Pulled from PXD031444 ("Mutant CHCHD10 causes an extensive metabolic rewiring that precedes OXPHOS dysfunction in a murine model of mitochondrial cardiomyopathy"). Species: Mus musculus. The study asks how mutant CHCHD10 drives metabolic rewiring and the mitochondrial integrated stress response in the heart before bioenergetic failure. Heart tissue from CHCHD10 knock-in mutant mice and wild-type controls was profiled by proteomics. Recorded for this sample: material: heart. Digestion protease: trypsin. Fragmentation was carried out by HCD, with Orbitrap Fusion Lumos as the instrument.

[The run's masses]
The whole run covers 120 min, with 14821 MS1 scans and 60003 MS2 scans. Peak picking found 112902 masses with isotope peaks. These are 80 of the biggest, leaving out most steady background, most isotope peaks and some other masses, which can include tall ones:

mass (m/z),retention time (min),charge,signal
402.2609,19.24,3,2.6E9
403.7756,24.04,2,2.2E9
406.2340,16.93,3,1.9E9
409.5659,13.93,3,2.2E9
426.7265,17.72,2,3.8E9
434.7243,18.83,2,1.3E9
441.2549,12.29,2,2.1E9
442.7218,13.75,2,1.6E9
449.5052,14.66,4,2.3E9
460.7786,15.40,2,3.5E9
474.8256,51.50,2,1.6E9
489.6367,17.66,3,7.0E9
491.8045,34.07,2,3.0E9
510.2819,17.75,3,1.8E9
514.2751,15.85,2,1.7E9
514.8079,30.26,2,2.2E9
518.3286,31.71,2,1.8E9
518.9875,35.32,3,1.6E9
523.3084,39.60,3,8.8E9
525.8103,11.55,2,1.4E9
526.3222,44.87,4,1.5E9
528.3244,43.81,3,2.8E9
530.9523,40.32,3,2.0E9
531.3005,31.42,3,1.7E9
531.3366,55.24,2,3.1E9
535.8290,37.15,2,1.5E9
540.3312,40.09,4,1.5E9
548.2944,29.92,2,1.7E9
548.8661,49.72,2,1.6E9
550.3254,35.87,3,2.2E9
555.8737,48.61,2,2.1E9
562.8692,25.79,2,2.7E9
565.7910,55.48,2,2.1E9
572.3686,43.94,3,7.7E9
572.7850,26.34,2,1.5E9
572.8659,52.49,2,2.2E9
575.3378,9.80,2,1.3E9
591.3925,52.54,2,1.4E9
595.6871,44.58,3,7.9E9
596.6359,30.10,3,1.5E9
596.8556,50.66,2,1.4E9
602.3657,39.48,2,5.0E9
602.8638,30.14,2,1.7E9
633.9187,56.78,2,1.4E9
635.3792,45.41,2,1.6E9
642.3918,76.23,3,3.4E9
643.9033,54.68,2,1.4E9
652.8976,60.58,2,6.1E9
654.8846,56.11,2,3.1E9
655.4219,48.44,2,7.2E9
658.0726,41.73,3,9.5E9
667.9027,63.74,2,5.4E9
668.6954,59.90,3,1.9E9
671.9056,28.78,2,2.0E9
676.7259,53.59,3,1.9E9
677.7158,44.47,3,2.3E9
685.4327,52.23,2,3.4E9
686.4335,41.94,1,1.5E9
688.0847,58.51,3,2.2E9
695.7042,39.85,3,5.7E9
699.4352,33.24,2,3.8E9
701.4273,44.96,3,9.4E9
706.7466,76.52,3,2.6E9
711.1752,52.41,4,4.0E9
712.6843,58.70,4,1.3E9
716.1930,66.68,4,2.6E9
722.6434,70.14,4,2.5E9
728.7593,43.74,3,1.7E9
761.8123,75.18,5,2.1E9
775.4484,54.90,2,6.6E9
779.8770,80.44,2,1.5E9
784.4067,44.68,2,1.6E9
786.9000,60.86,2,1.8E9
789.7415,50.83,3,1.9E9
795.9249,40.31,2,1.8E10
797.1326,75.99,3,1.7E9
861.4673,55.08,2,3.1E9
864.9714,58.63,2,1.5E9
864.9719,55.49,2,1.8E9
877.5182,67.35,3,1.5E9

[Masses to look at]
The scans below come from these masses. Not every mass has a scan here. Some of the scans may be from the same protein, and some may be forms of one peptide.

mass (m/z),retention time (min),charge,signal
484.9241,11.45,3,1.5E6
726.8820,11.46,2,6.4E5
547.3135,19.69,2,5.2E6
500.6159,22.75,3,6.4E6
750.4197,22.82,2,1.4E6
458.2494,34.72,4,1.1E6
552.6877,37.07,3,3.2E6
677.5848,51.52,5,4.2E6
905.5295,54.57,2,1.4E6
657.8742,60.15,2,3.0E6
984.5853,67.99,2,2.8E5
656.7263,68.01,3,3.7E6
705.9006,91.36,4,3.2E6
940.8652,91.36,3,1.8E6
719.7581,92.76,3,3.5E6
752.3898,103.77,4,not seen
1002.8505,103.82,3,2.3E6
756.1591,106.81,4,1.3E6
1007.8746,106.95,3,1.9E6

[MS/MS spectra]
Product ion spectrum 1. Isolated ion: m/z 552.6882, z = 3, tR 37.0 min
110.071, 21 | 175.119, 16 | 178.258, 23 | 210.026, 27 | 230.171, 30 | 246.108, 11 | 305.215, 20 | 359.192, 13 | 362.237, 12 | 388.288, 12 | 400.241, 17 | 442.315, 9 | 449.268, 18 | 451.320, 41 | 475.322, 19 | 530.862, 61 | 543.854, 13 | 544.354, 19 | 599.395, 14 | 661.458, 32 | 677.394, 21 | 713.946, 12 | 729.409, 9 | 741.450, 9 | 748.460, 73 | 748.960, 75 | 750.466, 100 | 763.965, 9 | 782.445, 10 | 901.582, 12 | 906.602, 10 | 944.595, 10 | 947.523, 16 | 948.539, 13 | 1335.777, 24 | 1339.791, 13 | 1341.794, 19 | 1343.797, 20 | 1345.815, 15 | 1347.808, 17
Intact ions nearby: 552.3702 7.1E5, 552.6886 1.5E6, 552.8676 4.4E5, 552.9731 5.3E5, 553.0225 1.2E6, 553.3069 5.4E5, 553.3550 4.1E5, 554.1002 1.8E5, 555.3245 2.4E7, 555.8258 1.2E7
Ranked matches:
* (tmtpro)-SGPPRPVPLK(tmtpro) (0.90)
Marked peaks: 305.215 whole tag, 400.241 b5++, 449.268 b2, 451.320 y1, 661.458 y3, 782.445 b5-NH3

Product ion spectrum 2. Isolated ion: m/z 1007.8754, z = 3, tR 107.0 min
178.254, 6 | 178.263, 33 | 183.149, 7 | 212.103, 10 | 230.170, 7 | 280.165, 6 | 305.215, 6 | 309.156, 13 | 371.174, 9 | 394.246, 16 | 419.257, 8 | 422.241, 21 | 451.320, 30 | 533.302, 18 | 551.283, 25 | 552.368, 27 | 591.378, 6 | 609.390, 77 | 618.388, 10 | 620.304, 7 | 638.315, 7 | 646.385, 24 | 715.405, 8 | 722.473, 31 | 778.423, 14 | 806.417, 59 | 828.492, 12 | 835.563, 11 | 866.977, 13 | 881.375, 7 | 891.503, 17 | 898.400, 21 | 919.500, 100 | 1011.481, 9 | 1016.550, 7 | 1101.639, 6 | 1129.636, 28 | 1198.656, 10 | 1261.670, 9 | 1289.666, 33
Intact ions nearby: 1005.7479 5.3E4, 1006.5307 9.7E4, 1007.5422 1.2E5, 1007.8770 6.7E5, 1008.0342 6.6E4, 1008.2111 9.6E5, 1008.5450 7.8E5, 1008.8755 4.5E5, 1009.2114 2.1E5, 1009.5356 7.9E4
Ranked matches:
* (tmtpro)-NNLC(cam)LPIC(cam)PPNIESMEILGTK(tmtpro) (0.99)
Marked peaks: 212.103 PN internal, 305.215 whole tag, 309.156 PPN internal, 371.174 C(cam)LP internal, 419.257 b1, 422.241 PPNI internal, 451.320 y1, 533.302 b2, 551.283 PPNIE internal, 552.368 y2, 591.378 y3-H2O, 609.390 y3, 618.388 a3, 638.315 PPNIES internal, 646.385 b3, 722.473 y4, 778.423 a4, 806.417 b4, 835.563 y5, 866.977 y13++, 891.503 a5, 919.500 b5, 1016.550 b6, 1101.639 a7, 1129.636 b7, 1261.670 a8, 1289.666 b8

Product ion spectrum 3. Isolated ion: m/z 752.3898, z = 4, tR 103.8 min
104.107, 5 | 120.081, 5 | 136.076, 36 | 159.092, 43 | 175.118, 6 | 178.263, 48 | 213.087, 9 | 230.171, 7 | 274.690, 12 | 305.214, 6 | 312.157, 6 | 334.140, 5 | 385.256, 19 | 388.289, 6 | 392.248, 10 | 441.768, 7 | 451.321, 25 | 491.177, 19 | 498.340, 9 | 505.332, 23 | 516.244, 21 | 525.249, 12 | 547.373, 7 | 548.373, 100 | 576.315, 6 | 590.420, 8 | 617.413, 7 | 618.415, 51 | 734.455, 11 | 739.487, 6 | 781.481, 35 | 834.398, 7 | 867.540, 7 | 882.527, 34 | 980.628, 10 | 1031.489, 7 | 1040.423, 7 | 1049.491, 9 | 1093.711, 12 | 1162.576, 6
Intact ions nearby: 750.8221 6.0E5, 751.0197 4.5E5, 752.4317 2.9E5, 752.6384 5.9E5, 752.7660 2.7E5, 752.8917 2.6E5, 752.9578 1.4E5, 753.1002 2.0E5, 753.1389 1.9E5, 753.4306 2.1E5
Ranked matches:
* (tmtpro)-SLIYTPDYDSFSLDTYSWPK(tmtpro) (0.90)
Marked peaks: 120.081 imm F, 136.076 imm Y, 159.092 imm W, 213.087 PD internal, 274.690 y2++, 305.214 whole tag, 392.248 b1, 451.321 y1, 491.177 PDYD internal, 505.332 b2, 548.373 y2, 590.420 a3, 618.415 b3, 734.455 y3, 781.481 b4, 882.527 b5

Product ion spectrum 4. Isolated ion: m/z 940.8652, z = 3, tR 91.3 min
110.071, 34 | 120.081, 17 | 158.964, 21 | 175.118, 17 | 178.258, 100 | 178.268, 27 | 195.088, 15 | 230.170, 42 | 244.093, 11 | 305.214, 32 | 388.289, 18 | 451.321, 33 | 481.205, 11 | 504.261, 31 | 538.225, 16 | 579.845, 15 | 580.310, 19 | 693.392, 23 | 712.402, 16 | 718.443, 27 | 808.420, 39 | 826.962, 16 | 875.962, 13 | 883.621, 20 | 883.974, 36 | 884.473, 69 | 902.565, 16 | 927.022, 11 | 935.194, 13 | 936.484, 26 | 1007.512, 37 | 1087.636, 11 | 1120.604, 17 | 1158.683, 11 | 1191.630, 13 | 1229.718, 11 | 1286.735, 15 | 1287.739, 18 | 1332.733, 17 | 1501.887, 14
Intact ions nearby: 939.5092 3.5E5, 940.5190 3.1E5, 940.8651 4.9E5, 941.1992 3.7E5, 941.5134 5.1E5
Ranked matches:
* (tmtpro)-GMSIDQALAQLEFNDK(tmtpro)K(tmtpro) (0.99)
Marked peaks: 120.081 imm F, 305.214 whole tag, 451.321 y1, 580.310 b3, 693.392 b4, 808.420 b5, 883.621 y2, 935.194 parent-NH3+++, 936.484 b6, 1007.512 b7, 1120.604 b8, 1191.630 b9, 1501.887 y7

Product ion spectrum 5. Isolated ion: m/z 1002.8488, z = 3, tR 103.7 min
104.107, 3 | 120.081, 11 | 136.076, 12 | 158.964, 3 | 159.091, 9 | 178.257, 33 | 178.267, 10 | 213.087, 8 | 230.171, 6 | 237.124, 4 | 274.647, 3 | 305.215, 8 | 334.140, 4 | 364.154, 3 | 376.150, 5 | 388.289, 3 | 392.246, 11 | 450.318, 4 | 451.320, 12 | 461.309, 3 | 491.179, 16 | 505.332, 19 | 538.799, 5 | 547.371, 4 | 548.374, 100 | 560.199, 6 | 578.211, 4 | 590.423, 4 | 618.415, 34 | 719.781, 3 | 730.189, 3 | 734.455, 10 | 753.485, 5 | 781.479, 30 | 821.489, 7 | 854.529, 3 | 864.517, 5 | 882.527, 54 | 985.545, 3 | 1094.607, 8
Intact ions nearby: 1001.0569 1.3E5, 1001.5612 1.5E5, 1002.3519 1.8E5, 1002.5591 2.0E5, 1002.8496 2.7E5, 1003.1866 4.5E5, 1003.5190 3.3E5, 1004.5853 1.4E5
Same neutral mass as scan 3, at another charge and at about the same time. Recurring here: scan 3's b1, b2, b3, b4, b5, y1, y2 and y3.
Ranked matches:
* (tmtpro)-SLIYTPDYDSFSLDTYSWPK(tmtpro) (0.99)
Marked peaks: 120.081 imm F, 136.076 imm Y, 159.091 imm W, 213.087 PD internal, 305.215 whole tag, 376.150 PDY internal, 392.246 b1, 451.320 y1, 491.179 PDYD internal, 505.332 b2, 548.374 y2, 578.211 PDYDS internal, 590.423 a3, 618.415 b3, 734.455 y3, 753.485 a4, 781.479 b4, 821.489 y4, 854.529 a5, 864.517 b5-H2O, 882.527 b5, 1094.607 b7

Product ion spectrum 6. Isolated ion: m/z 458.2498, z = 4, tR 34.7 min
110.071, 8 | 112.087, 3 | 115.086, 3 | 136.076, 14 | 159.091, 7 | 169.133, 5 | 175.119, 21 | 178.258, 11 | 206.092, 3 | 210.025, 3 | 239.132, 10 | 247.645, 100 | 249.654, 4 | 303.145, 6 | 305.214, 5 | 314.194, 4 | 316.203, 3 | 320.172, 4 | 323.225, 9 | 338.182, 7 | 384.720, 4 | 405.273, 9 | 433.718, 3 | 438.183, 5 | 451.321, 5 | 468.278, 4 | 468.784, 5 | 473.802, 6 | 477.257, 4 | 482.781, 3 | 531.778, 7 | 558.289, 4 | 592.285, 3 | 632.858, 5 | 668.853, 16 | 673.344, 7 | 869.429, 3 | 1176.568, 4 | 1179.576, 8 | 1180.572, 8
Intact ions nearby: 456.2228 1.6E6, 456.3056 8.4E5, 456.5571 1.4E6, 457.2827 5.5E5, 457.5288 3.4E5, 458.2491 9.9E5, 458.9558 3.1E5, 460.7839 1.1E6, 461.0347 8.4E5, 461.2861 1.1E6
Ranked matches:
* (tmtpro)-YGSRPVWADYRR (0.90)
Marked peaks: 112.087 imm R-NH3, 136.076 imm Y, 159.091 imm W, 175.119 y1, 239.132 y3-NH3++, 247.645 y3++, 305.214 whole tag, 314.194 y2-NH3, 320.172 YR internal, 384.720 b4++, 433.718 y6++, 468.278 b1, 477.257 y3-NH3, 482.781 b6++, 531.778 y8++, 592.285 y4-NH3, 668.853 b9++, 673.344 y11-NH3++

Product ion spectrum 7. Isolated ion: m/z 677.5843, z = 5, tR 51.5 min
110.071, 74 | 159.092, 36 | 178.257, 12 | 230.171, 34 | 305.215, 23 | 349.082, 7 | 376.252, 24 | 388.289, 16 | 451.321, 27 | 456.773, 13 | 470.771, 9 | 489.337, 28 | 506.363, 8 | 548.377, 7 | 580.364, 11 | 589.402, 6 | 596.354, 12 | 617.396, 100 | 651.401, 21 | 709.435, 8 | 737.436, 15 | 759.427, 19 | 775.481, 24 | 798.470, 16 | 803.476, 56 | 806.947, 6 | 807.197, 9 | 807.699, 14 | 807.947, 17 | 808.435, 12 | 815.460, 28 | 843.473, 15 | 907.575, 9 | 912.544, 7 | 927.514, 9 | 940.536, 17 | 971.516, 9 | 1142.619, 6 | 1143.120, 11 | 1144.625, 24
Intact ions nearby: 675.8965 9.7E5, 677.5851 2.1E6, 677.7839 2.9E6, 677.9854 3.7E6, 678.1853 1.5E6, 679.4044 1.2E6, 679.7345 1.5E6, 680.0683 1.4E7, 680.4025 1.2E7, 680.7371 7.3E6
Ranked matches:
* (tmtpro)-ALQWHPDK(tmtpro)NPDNK(tmtpro)EFAEK(tmtpro) (0.99)
Marked peaks: 110.071 imm H, 159.092 imm W, 305.215 whole tag, 376.252 b1, 451.321 y1, 470.771 b5++, 489.337 b2, 580.364 y2, 589.402 a3, 617.396 b3, 651.401 y3, 737.436 y7++, 775.481 a4, 798.470 y4, 803.476 b4, 815.460 y13+++, 843.473 y9++, 912.544 a5, 927.514 y5, 940.536 b5, 971.516 PDK(tmtpro)NPD internal

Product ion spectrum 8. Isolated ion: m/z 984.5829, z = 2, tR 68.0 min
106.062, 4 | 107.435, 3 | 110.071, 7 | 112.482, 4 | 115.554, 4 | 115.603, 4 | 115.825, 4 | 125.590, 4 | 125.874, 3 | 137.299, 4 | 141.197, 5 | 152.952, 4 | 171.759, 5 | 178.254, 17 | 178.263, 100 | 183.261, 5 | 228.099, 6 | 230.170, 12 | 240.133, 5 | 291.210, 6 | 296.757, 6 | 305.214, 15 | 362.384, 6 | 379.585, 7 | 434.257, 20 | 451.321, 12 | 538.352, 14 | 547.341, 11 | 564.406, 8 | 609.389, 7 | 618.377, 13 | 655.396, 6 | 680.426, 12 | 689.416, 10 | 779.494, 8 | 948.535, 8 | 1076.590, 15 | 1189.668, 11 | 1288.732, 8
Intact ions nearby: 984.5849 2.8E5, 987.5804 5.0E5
Ranked matches:
* (tmtpro)-EIAASTAQLVAASK(tmtpro) (0.99)
Marked peaks: 305.214 whole tag, 434.257 b1, 451.321 y1, 538.352 y2, 547.341 b2, 609.389 y3, 618.377 b3, 680.426 y4, 689.416 b4, 779.494 y5, 948.535 b7, 1076.590 b8, 1189.668 b9, 1288.732 b10

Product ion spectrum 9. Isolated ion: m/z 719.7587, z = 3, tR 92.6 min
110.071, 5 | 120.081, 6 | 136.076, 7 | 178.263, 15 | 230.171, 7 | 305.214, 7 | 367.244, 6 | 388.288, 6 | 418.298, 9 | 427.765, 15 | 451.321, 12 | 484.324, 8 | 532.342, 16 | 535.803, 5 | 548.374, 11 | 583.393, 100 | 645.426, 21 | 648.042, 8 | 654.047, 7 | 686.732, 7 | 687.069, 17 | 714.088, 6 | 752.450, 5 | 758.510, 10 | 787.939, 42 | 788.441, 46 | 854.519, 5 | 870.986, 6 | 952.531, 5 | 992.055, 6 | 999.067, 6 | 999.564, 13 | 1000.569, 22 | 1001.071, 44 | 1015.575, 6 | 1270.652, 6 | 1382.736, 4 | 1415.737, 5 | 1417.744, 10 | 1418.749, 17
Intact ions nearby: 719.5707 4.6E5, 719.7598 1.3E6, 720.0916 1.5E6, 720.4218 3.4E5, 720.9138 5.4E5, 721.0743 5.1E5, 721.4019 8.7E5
Ranked matches:
* (tmtpro)-INIILSETDRDPLRVV (0.90)
Marked peaks: 305.214 whole tag, 367.244 PLR internal, 418.298 b1, 427.765 y7++, 532.342 b2, 535.803 y9++, 583.393 y5, 645.426 b3, 714.088 parent-NH3+++, 758.510 b4, 787.939 b11++, 788.441 b11++ M+1, 854.519 y7, 1382.736 y12-NH3

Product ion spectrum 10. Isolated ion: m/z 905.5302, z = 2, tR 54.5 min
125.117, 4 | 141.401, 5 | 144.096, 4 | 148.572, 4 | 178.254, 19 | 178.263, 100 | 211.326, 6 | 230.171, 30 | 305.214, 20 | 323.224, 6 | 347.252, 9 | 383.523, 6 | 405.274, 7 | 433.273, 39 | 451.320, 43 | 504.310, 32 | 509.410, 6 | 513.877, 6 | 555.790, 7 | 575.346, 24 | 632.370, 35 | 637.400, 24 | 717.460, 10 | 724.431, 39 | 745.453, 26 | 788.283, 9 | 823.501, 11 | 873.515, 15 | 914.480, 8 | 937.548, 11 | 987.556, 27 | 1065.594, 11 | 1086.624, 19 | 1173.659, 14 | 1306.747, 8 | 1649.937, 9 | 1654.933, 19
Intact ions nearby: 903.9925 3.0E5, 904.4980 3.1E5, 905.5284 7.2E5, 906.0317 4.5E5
Ranked matches:
* (tmtpro)-QAAGIQNVSWK(tmtpro) (0.99)
Marked peaks: 305.214 whole tag, 405.274 a1, 433.273 b1, 451.320 y1, 504.310 b2, 575.346 b3, 632.370 b4, 637.400 y2, 717.460 a5, 724.431 y3, 745.453 b5, 823.501 y4, 873.515 b6, 937.548 y5, 987.556 b7, 1065.594 y6, 1086.624 b8, 1173.659 b9, 1306.747 y9

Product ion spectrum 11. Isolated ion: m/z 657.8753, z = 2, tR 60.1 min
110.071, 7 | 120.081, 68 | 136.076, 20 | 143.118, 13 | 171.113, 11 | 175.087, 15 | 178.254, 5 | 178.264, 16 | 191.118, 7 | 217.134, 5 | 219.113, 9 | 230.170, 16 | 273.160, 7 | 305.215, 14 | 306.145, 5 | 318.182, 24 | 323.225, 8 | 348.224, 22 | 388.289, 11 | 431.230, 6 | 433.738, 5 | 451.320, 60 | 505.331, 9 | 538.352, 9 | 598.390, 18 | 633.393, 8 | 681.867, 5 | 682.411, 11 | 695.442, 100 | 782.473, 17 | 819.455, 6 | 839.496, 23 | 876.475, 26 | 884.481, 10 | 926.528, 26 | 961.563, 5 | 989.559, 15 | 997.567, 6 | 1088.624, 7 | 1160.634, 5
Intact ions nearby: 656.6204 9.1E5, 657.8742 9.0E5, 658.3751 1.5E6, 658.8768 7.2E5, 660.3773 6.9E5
Ranked matches:
* GIFASGSPFK(tmtpro) (0.99)
Marked peaks: 120.081 imm F, 143.118 a2, 171.113 b2, 191.118 FA-CO internal, 219.113 FA internal, 305.215 whole tag, 306.145 FAS internal, 318.182 b3, 451.320 y1, 598.390 y2, 695.442 y3, 782.473 y4, 839.496 y5, 926.528 y6, 997.567 y7

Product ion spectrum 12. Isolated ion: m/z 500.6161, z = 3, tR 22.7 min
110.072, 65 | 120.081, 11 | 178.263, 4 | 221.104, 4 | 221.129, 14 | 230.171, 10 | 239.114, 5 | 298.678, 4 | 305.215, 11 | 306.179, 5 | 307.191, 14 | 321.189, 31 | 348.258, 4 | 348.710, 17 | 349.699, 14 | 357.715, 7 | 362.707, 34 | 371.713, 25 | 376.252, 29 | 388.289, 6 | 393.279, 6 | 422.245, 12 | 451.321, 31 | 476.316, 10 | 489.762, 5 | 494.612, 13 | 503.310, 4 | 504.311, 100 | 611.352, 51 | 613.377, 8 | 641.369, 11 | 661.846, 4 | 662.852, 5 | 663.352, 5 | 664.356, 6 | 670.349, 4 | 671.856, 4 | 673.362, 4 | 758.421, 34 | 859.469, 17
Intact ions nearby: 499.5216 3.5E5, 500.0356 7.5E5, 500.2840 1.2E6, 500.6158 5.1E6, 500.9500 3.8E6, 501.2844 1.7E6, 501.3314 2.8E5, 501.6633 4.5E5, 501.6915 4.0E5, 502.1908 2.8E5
Ranked matches:
* (tmtpro)-AQHTFC(cam)K(tmtpro) (0.99)
Marked peaks: 110.072 imm H, 120.081 imm F, 221.104 HT-H2O internal, 239.114 HT internal, 305.215 whole tag, 306.179 y2++, 321.189 b3++, 348.258 a1, 362.707 b4-H2O++, 371.713 b4++, 376.252 b1, 451.321 y1, 476.316 a2, 489.762 y5-H2O++, 494.612 parent-H2O+++, 504.311 b2, 611.352 y2, 613.377 a3, 641.369 b3, 758.421 y3, 859.469 y4

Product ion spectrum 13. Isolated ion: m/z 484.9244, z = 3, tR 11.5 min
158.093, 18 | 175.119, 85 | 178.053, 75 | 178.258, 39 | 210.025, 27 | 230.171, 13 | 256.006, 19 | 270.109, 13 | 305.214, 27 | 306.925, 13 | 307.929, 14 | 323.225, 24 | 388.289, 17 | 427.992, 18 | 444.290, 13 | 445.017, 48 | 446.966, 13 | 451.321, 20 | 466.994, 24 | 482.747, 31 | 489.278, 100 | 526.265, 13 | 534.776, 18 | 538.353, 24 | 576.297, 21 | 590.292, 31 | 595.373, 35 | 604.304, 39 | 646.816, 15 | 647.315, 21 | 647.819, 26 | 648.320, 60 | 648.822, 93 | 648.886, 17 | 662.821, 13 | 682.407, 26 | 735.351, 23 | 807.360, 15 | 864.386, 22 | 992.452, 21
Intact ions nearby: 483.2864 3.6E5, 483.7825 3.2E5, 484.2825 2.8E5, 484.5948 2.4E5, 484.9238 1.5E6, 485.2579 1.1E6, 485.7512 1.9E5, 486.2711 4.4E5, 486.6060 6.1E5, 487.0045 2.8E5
Ranked matches:
* (tmtpro)-RQEMDSQVR (0.99)
Marked peaks: 158.093 y1-NH3, 175.119 y1, 305.214 whole tag, 482.747 b5++, 489.278 y4, 526.265 b6++, 590.292 b7++, 604.304 y5, 735.351 y6, 864.386 y7, 992.452 y8

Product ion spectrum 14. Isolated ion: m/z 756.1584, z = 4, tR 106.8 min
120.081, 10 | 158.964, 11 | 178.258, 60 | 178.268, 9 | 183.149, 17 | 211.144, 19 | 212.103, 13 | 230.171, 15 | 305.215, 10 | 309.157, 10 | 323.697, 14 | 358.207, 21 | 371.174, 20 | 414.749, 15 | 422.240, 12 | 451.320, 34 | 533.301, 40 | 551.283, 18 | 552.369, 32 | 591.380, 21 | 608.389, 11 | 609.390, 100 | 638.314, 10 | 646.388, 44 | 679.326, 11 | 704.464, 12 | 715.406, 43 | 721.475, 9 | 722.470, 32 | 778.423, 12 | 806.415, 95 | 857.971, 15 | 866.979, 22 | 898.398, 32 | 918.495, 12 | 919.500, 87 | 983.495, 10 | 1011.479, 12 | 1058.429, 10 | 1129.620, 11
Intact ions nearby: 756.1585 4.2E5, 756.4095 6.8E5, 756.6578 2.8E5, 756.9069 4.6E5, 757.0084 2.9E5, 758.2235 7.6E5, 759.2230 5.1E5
The same neutral mass as scan 2, in a different charge state and at about the same time. Recurring here: that scan's b3, b4, b5, y1, y2, y3, y4 and y13++.
Ranked matches:
* (tmtpro)-NNLC(cam)LPIC(cam)PPNIESMEILGTK(tmtpro) (0.99)
Marked peaks: 183.149 LP-CO internal, 211.144 LP internal, 212.103 PN internal, 305.215 whole tag, 309.157 PPN internal, 371.174 C(cam)LP internal, 422.240 PPNI internal, 451.320 y1, 533.301 b2, 551.283 PPNIE internal, 552.369 y2, 591.380 y3-H2O, 609.390 y3, 638.314 PPNIES internal, 646.388 b3, 679.326 PIC(cam)PPN internal, 704.464 y4-H2O, 722.470 y4, 778.423 a4, 806.415 b4, 857.971 y13-H2O++, 866.979 y13++, 919.500 b5

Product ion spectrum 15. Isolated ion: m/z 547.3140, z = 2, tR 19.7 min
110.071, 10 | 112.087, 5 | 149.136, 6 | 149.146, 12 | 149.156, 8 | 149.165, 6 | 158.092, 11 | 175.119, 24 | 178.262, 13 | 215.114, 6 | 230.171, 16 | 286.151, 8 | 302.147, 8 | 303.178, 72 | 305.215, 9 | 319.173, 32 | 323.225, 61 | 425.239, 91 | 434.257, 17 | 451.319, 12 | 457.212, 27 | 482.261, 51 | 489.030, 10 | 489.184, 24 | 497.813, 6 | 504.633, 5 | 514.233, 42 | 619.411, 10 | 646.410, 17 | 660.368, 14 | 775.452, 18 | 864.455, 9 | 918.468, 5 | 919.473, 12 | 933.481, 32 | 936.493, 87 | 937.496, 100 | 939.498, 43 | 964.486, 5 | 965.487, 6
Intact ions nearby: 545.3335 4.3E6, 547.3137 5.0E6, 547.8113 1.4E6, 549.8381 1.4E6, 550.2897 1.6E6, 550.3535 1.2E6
Ranked matches:
* (tmtpro)-EIVESGR (0.95)
Marked peaks: 112.087 imm R-NH3, 158.092 y1-NH3, 175.119 y1, 215.114 y2-NH3, 302.147 y3-NH3, 305.215 whole tag, 319.173 y3, 434.257 b1, 646.410 b3, 660.368 y6, 775.452 b4

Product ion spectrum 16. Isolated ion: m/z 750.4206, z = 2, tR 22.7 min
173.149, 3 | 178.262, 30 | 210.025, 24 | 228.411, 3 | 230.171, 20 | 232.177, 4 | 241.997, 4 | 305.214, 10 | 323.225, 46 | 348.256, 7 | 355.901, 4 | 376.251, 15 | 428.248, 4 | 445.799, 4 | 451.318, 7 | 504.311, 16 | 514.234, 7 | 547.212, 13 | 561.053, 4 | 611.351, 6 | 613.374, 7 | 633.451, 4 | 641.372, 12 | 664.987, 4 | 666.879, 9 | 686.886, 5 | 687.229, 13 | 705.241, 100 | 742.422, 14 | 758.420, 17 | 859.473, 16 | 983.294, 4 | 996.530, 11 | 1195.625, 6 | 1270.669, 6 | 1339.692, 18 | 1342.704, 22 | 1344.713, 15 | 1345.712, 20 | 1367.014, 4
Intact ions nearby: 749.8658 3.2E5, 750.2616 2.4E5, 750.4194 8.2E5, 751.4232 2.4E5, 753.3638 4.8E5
The same neutral mass as scan 12, in a different charge state and at about the same time. Recurring here: scan 12's b1, b2, b3, y1, y2, y3 and y4.
Ranked matches:
* (tmtpro)-AQHTFC(cam)K(tmtpro) (0.99)
Marked peaks: 305.214 whole tag, 348.256 a1, 376.251 b1, 451.318 y1, 504.311 b2, 611.351 y2, 613.374 a3, 641.372 b3, 742.422 b4, 758.420 y3, 859.473 y4, 996.530 y5

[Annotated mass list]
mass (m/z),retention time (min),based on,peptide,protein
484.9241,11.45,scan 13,(tmtpro)-RQEMDSQVR,Hip1
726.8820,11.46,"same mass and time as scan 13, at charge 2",(tmtpro)-RQEMDSQVR,Hip1
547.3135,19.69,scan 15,(tmtpro)-EIVESGR,Hip1 (or a close relative)
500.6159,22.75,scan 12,(tmtpro)-AQHTFC(cam)K(tmtpro),Cenpv
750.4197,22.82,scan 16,(tmtpro)-AQHTFC(cam)K(tmtpro),Cenpv
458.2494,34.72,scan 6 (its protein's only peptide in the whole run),(tmtpro)-YGSRPVWADYRR,Mrps18b (rests on one peptide)
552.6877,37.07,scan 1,(tmtpro)-SGPPRPVPLK(tmtpro),Me3
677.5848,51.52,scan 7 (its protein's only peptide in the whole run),(tmtpro)-ALQWHPDK(tmtpro)NPDNK(tmtpro)EFAEK(tmtpro),Dnajb2 (rests on one peptide)
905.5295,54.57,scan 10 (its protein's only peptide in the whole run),(tmtpro)-QAAGIQNVSWK(tmtpro),Coq6 (rests on one peptide)
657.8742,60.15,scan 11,GIFASGSPFK(tmtpro),Me3
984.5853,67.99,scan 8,(tmtpro)-EIAASTAQLVAASK(tmtpro),Hip1 (or a close relative)
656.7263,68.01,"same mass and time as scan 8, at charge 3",(tmtpro)-EIAASTAQLVAASK(tmtpro),Hip1 (or a close relative)
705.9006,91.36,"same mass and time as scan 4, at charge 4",(tmtpro)-GMSIDQALAQLEFNDK(tmtpro)K(tmtpro),Mrpl22
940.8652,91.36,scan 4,(tmtpro)-GMSIDQALAQLEFNDK(tmtpro)K(tmtpro),Mrpl22
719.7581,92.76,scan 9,(tmtpro)-INIILSETDRDPLRVV,Nif3l1
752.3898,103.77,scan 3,(tmtpro)-SLIYTPDYDSFSLDTYSWPK(tmtpro),Me3
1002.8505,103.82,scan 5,(tmtpro)-SLIYTPDYDSFSLDTYSWPK(tmtpro),Me3
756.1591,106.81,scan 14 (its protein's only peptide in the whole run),(tmtpro)-NNLC(cam)LPIC(cam)PPNIESMEILGTK(tmtpro),Ly6a (rests on one peptide)
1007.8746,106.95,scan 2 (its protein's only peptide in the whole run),(tmtpro)-NNLC(cam)LPIC(cam)PPNIESMEILGTK(tmtpro),Ly6a (rests on one peptide)

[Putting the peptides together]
- Scans 1, 3, 5 and 11: 3 peptides of NADP-dependent malic enzyme, mitochondrial (Me3, Q8BMF3). These scans cover residues 38-47, 463-472 and 577-596 of its 604 residues.
- Scans 8, 13 and 15: 3 peptides of Huntingtin-interacting protein 1 (Hip1, Q8VD75). These scans cover residues 839-845, 901-914 and 970-978 of its 1029 residues. 2 of the peptides could also come from a close relative.